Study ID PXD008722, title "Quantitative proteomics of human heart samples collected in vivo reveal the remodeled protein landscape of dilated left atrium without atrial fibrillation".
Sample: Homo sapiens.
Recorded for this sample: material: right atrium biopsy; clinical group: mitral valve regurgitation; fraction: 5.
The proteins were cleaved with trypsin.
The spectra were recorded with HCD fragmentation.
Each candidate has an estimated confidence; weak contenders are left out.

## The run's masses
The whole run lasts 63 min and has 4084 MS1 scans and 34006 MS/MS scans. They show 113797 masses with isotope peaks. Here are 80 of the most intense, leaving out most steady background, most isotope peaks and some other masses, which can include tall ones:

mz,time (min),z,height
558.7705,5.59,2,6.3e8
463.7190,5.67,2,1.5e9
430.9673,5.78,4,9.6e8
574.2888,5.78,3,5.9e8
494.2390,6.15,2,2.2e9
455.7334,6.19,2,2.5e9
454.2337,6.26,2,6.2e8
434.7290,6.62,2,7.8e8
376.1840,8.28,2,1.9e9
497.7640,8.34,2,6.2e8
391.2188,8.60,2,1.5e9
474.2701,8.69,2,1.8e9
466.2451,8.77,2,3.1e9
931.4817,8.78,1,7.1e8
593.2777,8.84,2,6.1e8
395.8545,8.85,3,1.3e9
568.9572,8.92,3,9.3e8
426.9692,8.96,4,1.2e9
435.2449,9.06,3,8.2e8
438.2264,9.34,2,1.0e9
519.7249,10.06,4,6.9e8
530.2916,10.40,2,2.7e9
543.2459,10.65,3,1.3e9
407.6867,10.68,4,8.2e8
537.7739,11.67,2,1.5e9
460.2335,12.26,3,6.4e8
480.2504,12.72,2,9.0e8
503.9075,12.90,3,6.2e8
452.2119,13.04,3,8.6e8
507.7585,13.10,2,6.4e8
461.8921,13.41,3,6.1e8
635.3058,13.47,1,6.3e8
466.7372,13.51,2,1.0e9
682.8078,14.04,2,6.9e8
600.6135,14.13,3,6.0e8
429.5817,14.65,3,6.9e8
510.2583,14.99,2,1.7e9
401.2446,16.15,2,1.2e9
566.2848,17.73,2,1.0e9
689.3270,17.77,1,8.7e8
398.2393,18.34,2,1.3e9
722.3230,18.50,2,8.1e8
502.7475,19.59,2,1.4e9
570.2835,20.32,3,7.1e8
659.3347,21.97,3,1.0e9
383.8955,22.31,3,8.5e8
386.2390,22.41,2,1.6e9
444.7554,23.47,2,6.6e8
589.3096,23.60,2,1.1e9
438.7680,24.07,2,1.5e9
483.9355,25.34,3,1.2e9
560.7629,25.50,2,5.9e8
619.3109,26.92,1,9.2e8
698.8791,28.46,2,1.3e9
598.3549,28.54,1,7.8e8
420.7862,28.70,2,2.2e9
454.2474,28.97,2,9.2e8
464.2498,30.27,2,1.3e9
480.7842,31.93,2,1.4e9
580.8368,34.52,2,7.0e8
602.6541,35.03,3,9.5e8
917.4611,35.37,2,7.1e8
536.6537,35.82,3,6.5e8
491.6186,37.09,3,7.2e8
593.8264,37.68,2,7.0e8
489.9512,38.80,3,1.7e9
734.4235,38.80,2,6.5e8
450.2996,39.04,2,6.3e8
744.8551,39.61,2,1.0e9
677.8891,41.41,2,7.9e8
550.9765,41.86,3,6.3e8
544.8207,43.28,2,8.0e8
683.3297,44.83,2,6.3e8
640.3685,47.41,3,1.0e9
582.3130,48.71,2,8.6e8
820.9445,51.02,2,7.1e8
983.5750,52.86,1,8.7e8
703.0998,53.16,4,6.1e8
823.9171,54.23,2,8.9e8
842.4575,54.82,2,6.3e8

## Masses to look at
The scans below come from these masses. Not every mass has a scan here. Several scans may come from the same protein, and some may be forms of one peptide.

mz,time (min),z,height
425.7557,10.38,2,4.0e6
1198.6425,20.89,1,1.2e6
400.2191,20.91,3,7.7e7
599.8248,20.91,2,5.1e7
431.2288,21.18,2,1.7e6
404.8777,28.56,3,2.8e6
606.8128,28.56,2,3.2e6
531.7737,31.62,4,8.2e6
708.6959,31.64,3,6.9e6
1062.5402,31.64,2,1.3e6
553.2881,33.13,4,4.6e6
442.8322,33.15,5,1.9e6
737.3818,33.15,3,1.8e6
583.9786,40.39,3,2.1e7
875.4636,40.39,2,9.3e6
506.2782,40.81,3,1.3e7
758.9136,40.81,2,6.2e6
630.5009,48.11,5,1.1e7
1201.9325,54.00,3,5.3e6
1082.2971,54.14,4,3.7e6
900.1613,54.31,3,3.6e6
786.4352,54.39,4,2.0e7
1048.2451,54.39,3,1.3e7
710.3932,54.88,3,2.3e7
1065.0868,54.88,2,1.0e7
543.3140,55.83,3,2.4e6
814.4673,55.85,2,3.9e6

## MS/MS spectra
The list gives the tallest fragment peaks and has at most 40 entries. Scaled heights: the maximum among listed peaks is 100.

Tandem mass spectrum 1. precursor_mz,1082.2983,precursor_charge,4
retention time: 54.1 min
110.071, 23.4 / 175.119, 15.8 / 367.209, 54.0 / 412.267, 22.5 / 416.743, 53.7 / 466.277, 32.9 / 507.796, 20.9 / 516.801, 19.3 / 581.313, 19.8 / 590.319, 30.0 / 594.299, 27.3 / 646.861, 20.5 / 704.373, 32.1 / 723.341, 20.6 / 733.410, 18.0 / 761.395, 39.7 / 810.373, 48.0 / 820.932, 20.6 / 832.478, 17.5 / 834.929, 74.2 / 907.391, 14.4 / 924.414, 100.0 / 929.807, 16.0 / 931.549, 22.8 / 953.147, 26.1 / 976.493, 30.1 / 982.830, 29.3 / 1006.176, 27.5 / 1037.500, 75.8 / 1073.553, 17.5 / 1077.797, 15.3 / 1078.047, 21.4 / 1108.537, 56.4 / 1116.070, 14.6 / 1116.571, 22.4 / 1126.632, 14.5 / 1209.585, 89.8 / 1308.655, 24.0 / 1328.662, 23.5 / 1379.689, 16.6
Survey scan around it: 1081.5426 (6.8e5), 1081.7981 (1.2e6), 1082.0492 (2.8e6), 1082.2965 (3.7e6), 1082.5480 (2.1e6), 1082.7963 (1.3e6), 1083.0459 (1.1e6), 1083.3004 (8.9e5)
Peptide call: RAALPSHVVTM(ox)LDNFPTNLHPMSQLSAAVTALNSESNFAR selected as M+2 (prob. 0.99)
Source protein: Citrate synthase, mitochondrial (CS, O75390)
Peak annotations:
mz,ion
924.414,y8
1209.585,y11
1037.500,y9
834.929,b15++
1108.537,y10
367.209,b7++
416.743,b8++
810.373,y7
761.395,b14++
466.277,b9++
704.373,b13++
590.319,b11++
1006.176,b28+++
594.299,y5
1308.655,y12
1328.662,y25++
110.071,immonium H
931.549,b9
412.267,b4
1116.571,b20++ isotope
507.796,b10-H2O++
723.341,y6
646.861,b12++
581.313,b11-H2O++
516.801,b10++
733.410,b7
832.478,b8
1379.689,y13
929.807,b25+++
175.119,y1
1116.070,b20++
907.391,y8-NH3

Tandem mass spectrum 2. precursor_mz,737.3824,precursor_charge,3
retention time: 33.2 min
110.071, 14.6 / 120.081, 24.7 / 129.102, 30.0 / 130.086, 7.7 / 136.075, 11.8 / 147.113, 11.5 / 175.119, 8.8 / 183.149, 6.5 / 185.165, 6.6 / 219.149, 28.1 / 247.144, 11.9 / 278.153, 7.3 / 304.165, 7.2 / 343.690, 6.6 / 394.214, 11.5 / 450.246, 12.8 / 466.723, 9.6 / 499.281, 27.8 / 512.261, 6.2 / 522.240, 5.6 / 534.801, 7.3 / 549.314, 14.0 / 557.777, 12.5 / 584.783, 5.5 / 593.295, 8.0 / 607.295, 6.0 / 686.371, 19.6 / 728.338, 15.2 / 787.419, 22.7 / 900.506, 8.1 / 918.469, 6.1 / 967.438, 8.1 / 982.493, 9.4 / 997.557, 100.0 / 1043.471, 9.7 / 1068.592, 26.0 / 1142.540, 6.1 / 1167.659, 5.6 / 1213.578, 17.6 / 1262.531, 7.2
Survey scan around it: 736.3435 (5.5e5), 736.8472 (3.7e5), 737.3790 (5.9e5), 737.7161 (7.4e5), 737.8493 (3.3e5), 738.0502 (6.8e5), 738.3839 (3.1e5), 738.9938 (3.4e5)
Peptide call: VFGAHKDC(cam)QVAPLTHVFQR (prob. 0.99)
Source protein: Tripartite motif-containing protein 55 (TRIM55, Q9BYV6)
Peak annotations:
mz,ion
997.557,y8
219.149,a2
499.281,y8++
1068.592,y9
120.081,immonium F
787.419,y6
686.371,y5
1213.578,b11
110.071,immonium H
549.314,y4
450.246,y3
247.144,b2
394.214,y6++
1043.471,b9
982.493,y17++
175.119,y1
900.506,y7
534.801,y9++
304.165,b3
343.690,y5++
512.261,b5
918.469,y15++
1142.540,b10
607.295,b11++
1167.659,y10
522.240,b9++

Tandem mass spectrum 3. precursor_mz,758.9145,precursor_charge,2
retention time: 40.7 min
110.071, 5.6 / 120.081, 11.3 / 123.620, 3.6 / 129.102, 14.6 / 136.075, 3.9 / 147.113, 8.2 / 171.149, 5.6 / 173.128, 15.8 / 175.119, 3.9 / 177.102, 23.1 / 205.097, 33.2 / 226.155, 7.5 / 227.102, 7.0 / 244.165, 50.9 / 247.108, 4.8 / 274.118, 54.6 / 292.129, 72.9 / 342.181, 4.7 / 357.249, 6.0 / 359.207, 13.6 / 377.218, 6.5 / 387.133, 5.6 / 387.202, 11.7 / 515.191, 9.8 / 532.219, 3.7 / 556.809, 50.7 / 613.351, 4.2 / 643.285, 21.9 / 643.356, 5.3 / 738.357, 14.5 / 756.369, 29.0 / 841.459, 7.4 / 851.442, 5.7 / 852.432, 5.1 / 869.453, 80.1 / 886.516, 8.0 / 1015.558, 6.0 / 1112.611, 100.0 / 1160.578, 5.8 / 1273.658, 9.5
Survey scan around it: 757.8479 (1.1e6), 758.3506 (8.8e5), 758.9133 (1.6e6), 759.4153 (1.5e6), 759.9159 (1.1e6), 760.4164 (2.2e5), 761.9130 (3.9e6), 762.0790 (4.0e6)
Peptide call: GFSIPEC(cam)QKLLPK (prob. 0.99)
Source protein: Citrate synthase, mitochondrial (CS, O75390)
Peak annotations:
mz,ion
1112.611,y9
292.129,b3
274.118,b3-H2O
244.165,y2
556.809,y9++
205.097,b2
756.369,int(PEC(cam)QKL)
177.102,a2
643.285,int(PEC(cam)QK)
129.102,y1-H2O
387.202,b4-H2O
120.081,immonium F
515.191,int(PEC(cam)Q)
1273.658,b11
147.113,y1
886.516,y7
226.155,y2-H2O
227.102,int(PE)
1015.558,y8
357.249,y3
1160.578,b10
387.133,int(PEC(cam))
613.351,y10++

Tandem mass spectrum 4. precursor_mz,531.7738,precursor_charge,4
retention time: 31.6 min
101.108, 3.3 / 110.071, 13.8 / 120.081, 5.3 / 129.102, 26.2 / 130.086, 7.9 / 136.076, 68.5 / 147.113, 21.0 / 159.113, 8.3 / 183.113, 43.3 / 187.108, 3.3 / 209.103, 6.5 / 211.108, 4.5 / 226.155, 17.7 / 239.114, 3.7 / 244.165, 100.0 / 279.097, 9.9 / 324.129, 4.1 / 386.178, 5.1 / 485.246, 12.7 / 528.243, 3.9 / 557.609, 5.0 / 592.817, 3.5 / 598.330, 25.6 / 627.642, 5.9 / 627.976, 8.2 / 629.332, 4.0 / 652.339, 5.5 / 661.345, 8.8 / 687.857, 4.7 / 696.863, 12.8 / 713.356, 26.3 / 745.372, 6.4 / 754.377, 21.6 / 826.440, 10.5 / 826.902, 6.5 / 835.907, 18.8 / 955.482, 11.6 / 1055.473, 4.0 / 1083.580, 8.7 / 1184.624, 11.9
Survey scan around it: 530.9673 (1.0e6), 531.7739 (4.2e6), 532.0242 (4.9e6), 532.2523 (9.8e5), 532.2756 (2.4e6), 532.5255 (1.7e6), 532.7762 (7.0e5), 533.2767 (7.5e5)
Peptide call: (pyro)-QVYDAHTKEIDLVNRDPK (prob. 0.90)
Source protein: Caveolin-1 (CAV1, Q03135)
Peak annotations:
mz,ion
244.165,y2
136.076,immonium Y
183.113,a2
129.102,y1-H2O
147.113,y1
226.155,y2-H2O
110.071,immonium H
485.246,int(VNRD)
279.097,int(YD)
627.976,b16+++ isotope
130.086,y1-NH3
209.103,int(AH)
627.642,b16+++
386.178,int(NRD)
211.108,b2
324.129,int(DAH)
1055.473,b9
629.332,y5
528.243,b9++
239.114,int(HT)
101.108,immonium K

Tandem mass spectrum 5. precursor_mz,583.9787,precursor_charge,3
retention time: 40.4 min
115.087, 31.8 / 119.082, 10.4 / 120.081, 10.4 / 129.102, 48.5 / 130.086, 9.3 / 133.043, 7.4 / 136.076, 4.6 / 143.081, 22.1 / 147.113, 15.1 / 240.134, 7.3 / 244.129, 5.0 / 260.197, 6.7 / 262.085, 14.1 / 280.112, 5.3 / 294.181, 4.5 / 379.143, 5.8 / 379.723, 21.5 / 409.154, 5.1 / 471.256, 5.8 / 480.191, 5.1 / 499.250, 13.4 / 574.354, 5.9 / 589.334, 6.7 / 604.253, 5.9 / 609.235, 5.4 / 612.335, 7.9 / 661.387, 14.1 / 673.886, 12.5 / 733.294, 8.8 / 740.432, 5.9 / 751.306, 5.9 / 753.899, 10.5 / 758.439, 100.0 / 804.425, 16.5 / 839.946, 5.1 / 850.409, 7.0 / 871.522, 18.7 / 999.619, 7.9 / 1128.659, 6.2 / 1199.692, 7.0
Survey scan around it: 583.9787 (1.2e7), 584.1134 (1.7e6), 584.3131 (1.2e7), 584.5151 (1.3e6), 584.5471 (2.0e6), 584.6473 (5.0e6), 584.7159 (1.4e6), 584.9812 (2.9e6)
Peptide call: AATC(cam)FAEKLPSSNLLK (prob. 0.99)
Source protein: Starch-binding domain-containing protein 1 (STBD1, O95210)
Peak annotations:
mz,ion
758.439,y7
129.102,y1-H2O
115.087,a2
143.081,b2
379.723,y7++
871.522,y8
804.425,y14++
147.113,y1
661.387,y6
262.085,int(TC(cam))
499.250,int(PSSNL)
673.886,y12++
753.899,y13++
120.081,immonium F
130.086,y1-NH3
733.294,b7-H2O
612.335,int(PSSNLL)
999.619,y9
133.043,immonium C(cam)
1199.692,y11
260.197,y2
1128.659,y10
740.432,y7-H2O
604.253,b6-H2O
751.306,b7
574.354,y5
379.143,int(C(cam)FA)
409.154,int(TC(cam)F)
839.946,y15++
480.191,int(ATC(cam)F)
244.129,b3

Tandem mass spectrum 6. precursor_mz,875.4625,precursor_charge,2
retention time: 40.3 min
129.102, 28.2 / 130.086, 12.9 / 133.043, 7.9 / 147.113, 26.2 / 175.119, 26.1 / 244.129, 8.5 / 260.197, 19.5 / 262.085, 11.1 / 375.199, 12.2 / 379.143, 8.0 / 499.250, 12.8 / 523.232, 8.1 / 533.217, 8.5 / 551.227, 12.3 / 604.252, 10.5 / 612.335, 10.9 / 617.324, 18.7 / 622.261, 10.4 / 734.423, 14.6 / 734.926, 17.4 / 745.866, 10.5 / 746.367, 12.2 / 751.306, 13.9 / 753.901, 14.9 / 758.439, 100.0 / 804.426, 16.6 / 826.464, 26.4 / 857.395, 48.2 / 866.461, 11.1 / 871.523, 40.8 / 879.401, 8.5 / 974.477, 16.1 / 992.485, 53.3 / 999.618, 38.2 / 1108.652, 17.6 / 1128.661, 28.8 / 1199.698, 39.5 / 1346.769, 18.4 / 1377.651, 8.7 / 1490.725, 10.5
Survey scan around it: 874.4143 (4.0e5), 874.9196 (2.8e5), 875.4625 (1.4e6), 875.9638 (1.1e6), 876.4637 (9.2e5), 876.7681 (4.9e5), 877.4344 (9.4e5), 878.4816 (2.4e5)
Same neutral mass as scan 5, at another charge and at about the same time. Recurring here: scan 5's y2, y7, y8, y9, y10, y11, y13++ and y14++.
Peptide call: AATC(cam)FAEKLPSSNLLK (prob. 0.99)
Source protein: Starch-binding domain-containing protein 1 (STBD1, O95210)
Peak annotations:
mz,ion
758.439,y7
992.485,b9
871.523,y8
1199.698,y11
999.618,y9
1128.661,y10
129.102,y1-H2O
147.113,y1
260.197,y2
1346.769,y12
804.426,y14++
974.477,b9-H2O
753.901,y13++
751.306,b7
130.086,y1-NH3
499.250,int(PSSNL)
551.227,b5
746.367,b14++ isotope
262.085,int(TC(cam))
866.461,parent-H2O++
612.335,int(PSSNLL)
745.866,b14++
1490.725,b14
604.252,b6-H2O
622.261,b6
1377.651,b13
244.129,b3
879.401,b8
533.217,b5-H2O
523.232,a5
379.143,int(C(cam)FA)
133.043,immonium C(cam)

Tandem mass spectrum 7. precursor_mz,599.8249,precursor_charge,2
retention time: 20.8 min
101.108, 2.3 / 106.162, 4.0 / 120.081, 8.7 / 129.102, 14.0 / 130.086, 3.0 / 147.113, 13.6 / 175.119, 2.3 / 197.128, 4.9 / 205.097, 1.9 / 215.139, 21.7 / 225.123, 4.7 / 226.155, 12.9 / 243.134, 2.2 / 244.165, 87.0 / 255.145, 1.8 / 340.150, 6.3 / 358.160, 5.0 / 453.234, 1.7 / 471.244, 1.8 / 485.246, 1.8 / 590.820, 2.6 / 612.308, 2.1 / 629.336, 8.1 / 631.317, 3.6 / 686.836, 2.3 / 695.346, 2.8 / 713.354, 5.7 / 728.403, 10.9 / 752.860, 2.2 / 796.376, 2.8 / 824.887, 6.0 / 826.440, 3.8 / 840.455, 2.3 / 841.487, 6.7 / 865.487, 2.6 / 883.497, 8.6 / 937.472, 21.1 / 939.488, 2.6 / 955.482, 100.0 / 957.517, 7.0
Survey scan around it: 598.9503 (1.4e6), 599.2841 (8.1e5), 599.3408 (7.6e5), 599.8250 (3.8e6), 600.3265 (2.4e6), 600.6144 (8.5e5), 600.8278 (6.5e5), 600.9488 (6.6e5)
Against scan 4, this peptide measures about 925.43 Da lighter. Recurring here: scan 4's y1, y2 and y5.
Peptide call: EIDLVNRDPK (prob. 0.99)
Source protein: Caveolin-1 (CAV1, Q03135) (or a close relative)
Peak annotations:
mz,ion
955.482,b8
244.165,y2
215.139,a2
937.472,b8-H2O
129.102,y1-H2O
147.113,y1
226.155,y2-H2O
728.403,y6
629.336,y5
841.487,y7
340.150,b3-H2O
358.160,b3
225.123,b2-H2O
130.086,y1-NH3
939.488,y8-NH3
590.820,parent-H2O++
101.108,immonium K
840.455,b7
243.134,b2
612.308,y5-NH3
485.246,int(VNRD)
471.244,b4
453.234,b4-H2O

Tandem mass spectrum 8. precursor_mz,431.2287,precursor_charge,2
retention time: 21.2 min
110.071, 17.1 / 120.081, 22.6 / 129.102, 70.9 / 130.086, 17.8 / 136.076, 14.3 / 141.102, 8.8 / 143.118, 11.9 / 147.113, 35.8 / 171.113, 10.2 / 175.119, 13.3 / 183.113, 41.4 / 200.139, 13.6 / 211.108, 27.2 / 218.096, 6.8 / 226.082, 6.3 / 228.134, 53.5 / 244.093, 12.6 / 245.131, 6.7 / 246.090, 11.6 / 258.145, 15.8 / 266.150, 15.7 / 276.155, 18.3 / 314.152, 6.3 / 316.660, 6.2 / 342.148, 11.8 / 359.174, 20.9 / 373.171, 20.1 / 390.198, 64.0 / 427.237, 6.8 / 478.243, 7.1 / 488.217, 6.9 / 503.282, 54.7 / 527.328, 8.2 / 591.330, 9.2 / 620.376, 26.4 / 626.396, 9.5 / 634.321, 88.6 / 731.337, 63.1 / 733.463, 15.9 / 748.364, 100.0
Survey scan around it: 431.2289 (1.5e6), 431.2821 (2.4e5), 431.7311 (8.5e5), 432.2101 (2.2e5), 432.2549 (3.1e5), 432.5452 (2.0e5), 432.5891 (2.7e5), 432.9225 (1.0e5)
Peptide call: LNMLNEK (prob. 0.99)
Source protein: Myosin light chain kinase 3 (MYLK3, Q32MK0)
Peak annotations:
mz,ion
748.364,y6
634.321,y5
129.102,y1-H2O
390.198,y3
731.337,y6-NH3
503.282,y4
228.134,b2
147.113,y1
211.108,b2-NH3
359.174,b3
373.171,y3-NH3
276.155,y2
130.086,y1-NH3
258.145,y2-H2O
200.139,a2
244.093,int(NE)
342.148,b3-NH3
246.090,int(NM)
488.217,int(MLNE)
218.096,int(NM-CO)
245.131,int(ML)
226.082,int(NE-H2O)

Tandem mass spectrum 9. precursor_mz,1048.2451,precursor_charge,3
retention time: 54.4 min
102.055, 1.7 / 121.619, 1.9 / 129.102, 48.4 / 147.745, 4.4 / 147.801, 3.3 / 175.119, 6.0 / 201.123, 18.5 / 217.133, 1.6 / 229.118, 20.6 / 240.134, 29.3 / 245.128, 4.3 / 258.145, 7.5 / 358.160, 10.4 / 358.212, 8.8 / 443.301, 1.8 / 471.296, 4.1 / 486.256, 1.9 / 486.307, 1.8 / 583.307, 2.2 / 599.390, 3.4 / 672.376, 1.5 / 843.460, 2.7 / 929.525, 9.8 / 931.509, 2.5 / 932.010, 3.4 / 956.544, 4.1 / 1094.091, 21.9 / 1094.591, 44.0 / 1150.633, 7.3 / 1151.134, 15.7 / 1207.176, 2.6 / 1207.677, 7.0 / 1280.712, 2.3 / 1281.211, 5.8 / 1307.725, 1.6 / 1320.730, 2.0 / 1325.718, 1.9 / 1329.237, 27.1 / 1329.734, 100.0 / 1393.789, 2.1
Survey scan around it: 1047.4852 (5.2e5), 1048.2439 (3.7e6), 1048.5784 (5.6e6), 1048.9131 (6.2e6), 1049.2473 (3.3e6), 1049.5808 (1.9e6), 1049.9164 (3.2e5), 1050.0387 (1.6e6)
Peptide call: DLEKPFLLPVEAVYSVPGRGTVVTGTLER (prob. 0.90)
Source protein: Elongation factor Tu, mitochondrial (TUFM, P49411)
Peak annotations:
mz,ion
1094.591,y21++ isotope
240.134,int(GTV-H2O)
1329.237,y25++
1094.091,y21++
229.118,b2
201.123,a2
1151.134,y22++ isotope
358.160,b3
358.212,int(PFL)
258.145,int(GTV)
1150.633,y22++
1207.677,y23++ isotope
175.119,y1
1281.211,y24++ isotope
956.544,b8
471.296,int(PFLL)
932.010,y18++ isotope
843.460,b7
1207.176,y23++
931.509,y18++
1280.712,y24++
583.307,b5
1320.730,y25-NH3++
486.256,b4
1325.718,y13-NH3
486.307,int(KPFL)
102.055,immonium E

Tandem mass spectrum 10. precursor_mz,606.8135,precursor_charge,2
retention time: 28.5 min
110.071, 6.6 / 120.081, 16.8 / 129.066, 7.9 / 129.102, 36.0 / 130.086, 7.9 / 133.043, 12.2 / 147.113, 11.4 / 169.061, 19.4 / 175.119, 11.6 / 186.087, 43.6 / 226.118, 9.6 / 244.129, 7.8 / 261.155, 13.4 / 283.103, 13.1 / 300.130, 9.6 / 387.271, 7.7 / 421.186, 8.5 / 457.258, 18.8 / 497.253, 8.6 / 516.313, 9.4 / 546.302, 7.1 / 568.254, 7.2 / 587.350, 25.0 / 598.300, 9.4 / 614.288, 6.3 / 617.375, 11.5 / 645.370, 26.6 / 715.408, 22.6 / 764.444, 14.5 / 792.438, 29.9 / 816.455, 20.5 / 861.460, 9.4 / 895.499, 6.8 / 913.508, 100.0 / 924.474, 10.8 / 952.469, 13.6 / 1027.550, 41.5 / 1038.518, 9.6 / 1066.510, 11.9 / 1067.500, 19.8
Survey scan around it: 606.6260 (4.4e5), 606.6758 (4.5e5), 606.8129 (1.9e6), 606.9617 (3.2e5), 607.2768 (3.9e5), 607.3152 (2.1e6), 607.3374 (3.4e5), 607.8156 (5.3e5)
Peptide call: LREFVFC(cam)NK (prob. 0.99)
Source protein: Large ribosomal subunit protein bL35m (MRPL35, Q9NZE8)
Peak annotations:
mz,ion
129.102,y1-H2O
792.438,b6
645.370,b5
120.081,immonium F
764.444,a6
952.469,b7
261.155,y2
133.043,immonium C(cam)
1066.510,b8
617.375,a5
147.113,y1
924.474,a7
1038.518,a8
598.300,parent-NH3++
421.186,y3
130.086,y1-NH3
244.129,y2-NH3
568.254,y4
546.302,b4

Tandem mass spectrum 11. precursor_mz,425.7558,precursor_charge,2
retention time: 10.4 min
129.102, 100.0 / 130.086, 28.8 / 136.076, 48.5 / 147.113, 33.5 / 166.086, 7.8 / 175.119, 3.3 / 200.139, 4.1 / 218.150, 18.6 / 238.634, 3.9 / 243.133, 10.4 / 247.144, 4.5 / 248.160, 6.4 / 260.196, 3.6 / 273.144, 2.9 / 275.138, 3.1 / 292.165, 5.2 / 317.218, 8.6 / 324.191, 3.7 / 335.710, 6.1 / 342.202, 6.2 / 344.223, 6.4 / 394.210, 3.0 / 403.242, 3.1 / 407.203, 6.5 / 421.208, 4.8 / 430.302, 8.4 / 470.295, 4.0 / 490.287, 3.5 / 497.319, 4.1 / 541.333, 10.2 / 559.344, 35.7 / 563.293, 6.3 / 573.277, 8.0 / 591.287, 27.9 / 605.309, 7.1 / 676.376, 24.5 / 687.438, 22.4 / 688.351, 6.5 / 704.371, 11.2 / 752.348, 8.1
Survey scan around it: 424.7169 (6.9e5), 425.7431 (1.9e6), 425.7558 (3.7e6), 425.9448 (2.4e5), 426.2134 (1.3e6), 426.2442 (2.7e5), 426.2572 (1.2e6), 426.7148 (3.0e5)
Peptide call: YKELVAK (prob. 0.99)
Source protein: Histamine N-methyltransferase (HNMT, P50135)
Peak annotations:
mz,ion
129.102,y1-H2O
136.076,immonium Y
559.344,y5
147.113,y1
130.086,y1-NH3
687.438,y6
218.150,y2
243.133,int(EL)
541.333,y5-H2O
317.218,y3
430.302,y4
344.223,y6++
342.202,int(ELV)
335.710,y6-NH3++
292.165,b2
421.208,b3
200.139,y2-H2O
470.295,int(KELV)
324.191,int(ELV-H2O)
275.138,b2-NH3

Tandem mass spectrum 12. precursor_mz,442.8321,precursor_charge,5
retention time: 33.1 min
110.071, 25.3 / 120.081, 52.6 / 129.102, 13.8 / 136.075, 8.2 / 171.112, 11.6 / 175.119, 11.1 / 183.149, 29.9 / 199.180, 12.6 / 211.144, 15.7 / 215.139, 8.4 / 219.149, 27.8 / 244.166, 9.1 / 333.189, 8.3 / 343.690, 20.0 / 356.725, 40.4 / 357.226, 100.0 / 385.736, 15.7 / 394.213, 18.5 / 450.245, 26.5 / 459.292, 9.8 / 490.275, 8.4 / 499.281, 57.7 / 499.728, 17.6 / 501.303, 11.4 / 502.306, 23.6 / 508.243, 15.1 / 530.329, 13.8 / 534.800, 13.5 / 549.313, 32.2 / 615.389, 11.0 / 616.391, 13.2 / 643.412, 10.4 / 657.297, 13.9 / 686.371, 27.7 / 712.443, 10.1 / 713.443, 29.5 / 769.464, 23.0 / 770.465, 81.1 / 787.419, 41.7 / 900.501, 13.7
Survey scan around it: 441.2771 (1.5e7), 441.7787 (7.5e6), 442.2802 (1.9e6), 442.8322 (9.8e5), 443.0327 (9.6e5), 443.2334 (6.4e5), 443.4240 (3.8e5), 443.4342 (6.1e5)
The same neutral mass as scan 2, at another charge and at about the same time. Shared peaks include that scan's y4, y5, y5++, y6, y6++, y7, y8++ and y9++.
Peptide call: VFGAHKDC(cam)QVAPLTHVFQR (prob. 0.90)
Source protein: Tripartite motif-containing protein 55 (TRIM55, Q9BYV6)
Peak annotations:
mz,ion
499.281,y8++
120.081,immonium F
787.419,y6
549.313,y4
183.149,int(PL-CO)
219.149,a2
686.371,y5
450.245,y3
110.071,immonium H
343.690,y5++
394.213,y6++
211.144,int(PL)
900.501,y7
534.800,y9++
171.112,int(VA)
175.119,y1
215.139,int(LT)
490.275,y8-H2O++
333.189,y8+++

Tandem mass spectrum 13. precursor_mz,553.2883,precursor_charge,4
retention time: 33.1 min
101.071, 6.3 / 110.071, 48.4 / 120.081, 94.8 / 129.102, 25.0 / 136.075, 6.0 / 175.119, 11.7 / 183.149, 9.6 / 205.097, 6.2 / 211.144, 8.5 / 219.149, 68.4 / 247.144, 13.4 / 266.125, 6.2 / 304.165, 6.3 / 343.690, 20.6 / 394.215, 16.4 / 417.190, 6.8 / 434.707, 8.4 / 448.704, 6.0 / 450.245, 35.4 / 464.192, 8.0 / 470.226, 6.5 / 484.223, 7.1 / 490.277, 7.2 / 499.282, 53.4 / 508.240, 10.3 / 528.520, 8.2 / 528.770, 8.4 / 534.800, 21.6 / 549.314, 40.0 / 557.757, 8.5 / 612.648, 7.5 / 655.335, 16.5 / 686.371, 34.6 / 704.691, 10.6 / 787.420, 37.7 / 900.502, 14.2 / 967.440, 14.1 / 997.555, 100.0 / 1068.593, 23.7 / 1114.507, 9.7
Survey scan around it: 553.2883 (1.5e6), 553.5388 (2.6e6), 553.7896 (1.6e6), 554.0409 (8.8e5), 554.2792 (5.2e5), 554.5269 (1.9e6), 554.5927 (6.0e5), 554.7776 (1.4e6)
Same neutral mass as scan 12, at another charge and at about the same time. Shared peaks include scan 12's y4, y5, y5++, y6, y6++, y7, y8++ and y9++.
Peptide call: VFGAHKDC(cam)QVAPLTHVFQR (prob. 0.99)
Source protein: Tripartite motif-containing protein 55 (TRIM55, Q9BYV6)
Peak annotations:
mz,ion
997.555,y8
120.081,immonium F
219.149,a2
499.282,y8++
110.071,immonium H
549.314,y4
787.420,y6
450.245,y3
686.371,y5
1068.593,y9
534.800,y9++
343.690,y5++
655.335,y17+++
394.215,y6++
900.502,y7
247.144,b2
175.119,y1
183.149,int(PL-CO)
211.144,int(PL)
528.770,y18++++ isotope
528.520,y18++++
612.648,y15+++
490.277,y8-H2O++
304.165,b3
101.071,immonium Q
205.097,int(FG)
266.125,int(GAH)

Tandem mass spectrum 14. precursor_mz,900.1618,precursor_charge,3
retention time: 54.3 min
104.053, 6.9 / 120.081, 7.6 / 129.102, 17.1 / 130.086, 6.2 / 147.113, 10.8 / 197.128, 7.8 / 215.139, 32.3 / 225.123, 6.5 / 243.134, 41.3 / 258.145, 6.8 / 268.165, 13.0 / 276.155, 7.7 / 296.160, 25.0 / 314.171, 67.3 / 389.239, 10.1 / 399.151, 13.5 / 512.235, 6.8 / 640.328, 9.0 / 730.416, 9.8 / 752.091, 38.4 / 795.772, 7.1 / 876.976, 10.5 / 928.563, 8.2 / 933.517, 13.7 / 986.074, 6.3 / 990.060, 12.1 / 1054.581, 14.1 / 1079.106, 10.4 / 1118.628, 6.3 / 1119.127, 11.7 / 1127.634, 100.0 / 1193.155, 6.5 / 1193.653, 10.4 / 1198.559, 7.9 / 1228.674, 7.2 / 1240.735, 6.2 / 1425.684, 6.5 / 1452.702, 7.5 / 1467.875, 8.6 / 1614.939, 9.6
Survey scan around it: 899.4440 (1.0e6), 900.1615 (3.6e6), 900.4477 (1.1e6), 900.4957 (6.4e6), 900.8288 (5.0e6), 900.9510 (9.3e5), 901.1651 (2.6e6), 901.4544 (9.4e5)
Peptide call: ELAMPGEDLKFNLILRQPMILEK (prob. 0.99)
Source protein: Elongation factor Tu, mitochondrial (TUFM, P49411)
Peak annotations:
mz,ion
1127.634,y19++
314.171,b3
243.134,b2
215.139,a2
296.160,b3-H2O
129.102,y1-H2O
399.151,int(PGED)
1119.127,y19-NH3++
147.113,y1
1193.653,y20++ isotope
1079.106,y18++
389.239,y3
730.416,y6
1614.939,y13
640.328,int(PGEDLK)
1467.875,y12
928.563,y15++
276.155,y2
120.081,immonium F
1228.674,y21++
795.772,y20+++
104.053,immonium M
258.145,y2-H2O
512.235,int(PGEDL)
1193.155,y20++
225.123,b2-H2O
1118.628,y19-H2O++
986.074,y16++
130.086,y1-NH3
1240.735,y10

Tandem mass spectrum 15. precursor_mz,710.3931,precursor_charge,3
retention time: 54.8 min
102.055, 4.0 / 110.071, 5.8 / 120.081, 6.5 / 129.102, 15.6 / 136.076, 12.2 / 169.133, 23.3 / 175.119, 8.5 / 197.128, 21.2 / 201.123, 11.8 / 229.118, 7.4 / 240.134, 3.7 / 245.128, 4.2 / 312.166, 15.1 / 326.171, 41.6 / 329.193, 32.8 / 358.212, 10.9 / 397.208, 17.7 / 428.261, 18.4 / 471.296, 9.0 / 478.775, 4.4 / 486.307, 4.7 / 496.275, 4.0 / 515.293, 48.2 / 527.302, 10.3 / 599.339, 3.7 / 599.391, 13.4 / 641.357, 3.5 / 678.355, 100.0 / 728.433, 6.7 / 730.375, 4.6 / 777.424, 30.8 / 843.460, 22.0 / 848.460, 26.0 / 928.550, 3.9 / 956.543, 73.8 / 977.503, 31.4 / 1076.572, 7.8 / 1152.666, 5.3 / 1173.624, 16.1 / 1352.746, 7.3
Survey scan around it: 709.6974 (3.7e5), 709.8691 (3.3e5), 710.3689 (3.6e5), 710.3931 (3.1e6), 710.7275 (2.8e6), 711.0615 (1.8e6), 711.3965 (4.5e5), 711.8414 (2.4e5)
Against scan 9, the neutral mass is about 1013.56 Da lighter. Shared peaks include scan 9's b2, b7, b8 and y1.
Peptide call: DLEKPFLLPVEAVYSVPGR (prob. 0.99)
Source protein: Elongation factor Tu, mitochondrial (TUFM, P49411)
Peak annotations:
mz,ion
678.355,y6
956.543,b8
515.293,y5
326.171,int(PVE)
329.193,y3
977.503,y9
777.424,y7
848.460,y8
169.133,int(PV-CO)
843.460,b7
197.128,int(PV)
428.261,y4
397.208,int(PVEA)
1173.624,y11
312.166,y3-NH3
136.076,immonium Y
201.123,a2
358.212,int(PFL)
527.302,b9++
471.296,int(PFLL)
175.119,y1
1076.572,y10
229.118,b2
1352.746,b12
120.081,immonium F
1152.666,b10
486.307,int(KPFL)
730.375,b6
478.775,b8++
245.128,int(PF)
102.055,immonium E
496.275,int(PVEAV)
928.550,a8
641.357,b11++

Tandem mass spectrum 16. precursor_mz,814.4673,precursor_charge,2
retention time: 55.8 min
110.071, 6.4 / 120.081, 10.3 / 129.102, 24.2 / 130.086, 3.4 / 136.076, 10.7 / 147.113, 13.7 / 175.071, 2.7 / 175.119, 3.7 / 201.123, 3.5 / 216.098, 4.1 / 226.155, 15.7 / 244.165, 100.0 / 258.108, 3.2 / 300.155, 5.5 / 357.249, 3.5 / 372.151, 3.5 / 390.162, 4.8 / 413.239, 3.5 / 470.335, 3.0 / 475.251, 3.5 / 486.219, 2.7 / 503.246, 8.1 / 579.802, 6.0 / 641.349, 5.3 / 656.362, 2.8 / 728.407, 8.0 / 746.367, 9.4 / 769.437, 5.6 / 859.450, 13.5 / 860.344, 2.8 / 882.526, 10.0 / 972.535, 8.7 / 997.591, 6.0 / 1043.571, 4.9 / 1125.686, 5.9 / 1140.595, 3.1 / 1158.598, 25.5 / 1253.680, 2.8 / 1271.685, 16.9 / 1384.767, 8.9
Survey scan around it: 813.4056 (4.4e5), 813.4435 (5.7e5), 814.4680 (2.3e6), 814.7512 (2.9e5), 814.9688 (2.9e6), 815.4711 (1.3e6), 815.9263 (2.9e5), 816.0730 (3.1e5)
Peptide call: SSTNLKDILADLIPK (prob. 0.99)
Source protein: Citrate synthase, mitochondrial (CS, O75390)
Peak annotations:
mz,ion
244.165,y2
1158.598,b11
129.102,y1-H2O
1271.685,b12
226.155,y2-H2O
147.113,y1
859.450,b8
746.367,b7
1384.767,b13
972.535,b9
503.246,b5
579.802,b11++
997.591,y9
1125.686,y10
300.155,int(LAD)
1043.571,b10
390.162,b4
216.098,int(TN)
413.239,int(DILA)
475.251,a5
372.151,b4-H2O
357.249,y3
130.086,y1-NH3
258.108,b3-H2O
1140.595,b11-H2O
470.335,y4
1253.680,b12-H2O
175.071,b2
486.219,b5-NH3

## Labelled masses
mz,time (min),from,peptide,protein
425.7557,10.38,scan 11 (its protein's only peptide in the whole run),YKELVAK,HNMT (rests on one peptide)
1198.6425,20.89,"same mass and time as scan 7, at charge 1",EIDLVNRDPK,CAV1 (or a close relative)
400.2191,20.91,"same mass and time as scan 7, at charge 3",EIDLVNRDPK,CAV1 (or a close relative)
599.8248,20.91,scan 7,EIDLVNRDPK,CAV1 (or a close relative)
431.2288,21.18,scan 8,LNMLNEK,MYLK3
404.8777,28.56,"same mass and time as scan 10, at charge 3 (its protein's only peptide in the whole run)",LREFVFC(cam)NK,MRPL35 (rests on one peptide)
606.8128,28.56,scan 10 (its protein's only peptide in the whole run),LREFVFC(cam)NK,MRPL35 (rests on one peptide)
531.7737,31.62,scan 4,(pyro)-QVYDAHTKEIDLVNRDPK,CAV1
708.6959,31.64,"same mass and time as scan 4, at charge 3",(pyro)-QVYDAHTKEIDLVNRDPK,CAV1
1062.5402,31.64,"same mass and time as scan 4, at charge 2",(pyro)-QVYDAHTKEIDLVNRDPK,CAV1
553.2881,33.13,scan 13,VFGAHKDC(cam)QVAPLTHVFQR,TRIM55
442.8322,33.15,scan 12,VFGAHKDC(cam)QVAPLTHVFQR,TRIM55
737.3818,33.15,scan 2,VFGAHKDC(cam)QVAPLTHVFQR,TRIM55
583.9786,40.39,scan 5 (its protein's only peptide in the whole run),AATC(cam)FAEKLPSSNLLK,STBD1 (rests on one peptide)
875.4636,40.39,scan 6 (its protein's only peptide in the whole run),AATC(cam)FAEKLPSSNLLK,STBD1 (rests on one peptide)
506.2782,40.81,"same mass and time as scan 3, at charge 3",GFSIPEC(cam)QKLLPK,CS
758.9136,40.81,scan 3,GFSIPEC(cam)QKLLPK,CS
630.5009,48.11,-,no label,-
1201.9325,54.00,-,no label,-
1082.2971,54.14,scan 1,RAALPSHVVTM(ox)LDNFPTNLHPMSQLSAAVTALNSESNFAR selected as M+2,CS
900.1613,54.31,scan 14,ELAMPGEDLKFNLILRQPMILEK,TUFM
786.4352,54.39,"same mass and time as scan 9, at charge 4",DLEKPFLLPVEAVYSVPGRGTVVTGTLER,TUFM
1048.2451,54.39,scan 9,DLEKPFLLPVEAVYSVPGRGTVVTGTLER,TUFM
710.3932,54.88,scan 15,DLEKPFLLPVEAVYSVPGR,TUFM
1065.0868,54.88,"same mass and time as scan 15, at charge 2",DLEKPFLLPVEAVYSVPGR,TUFM
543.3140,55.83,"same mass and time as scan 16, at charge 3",SSTNLKDILADLIPK,CS
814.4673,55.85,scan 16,SSTNLKDILADLIPK,CS

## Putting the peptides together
- Scans 1, 3 and 16: 3 peptides of Citrate synthase, mitochondrial (CS, O75390). These scans cover residues 29-43, 95-107 and 144-183 of its 466 residues.
- Scans 4 and 7: 2 peptides of Caveolin-1 (CAV1, Q03135). These scans cover residues 40-57 of its 178 residues. 1 of the peptides could also come from a close relative.
- Scans 9, 14 and 15: 3 peptides of Elongation factor Tu, mitochondrial (TUFM, P49411). These scans cover residues 256-284 and 399-421 of its 455 residues.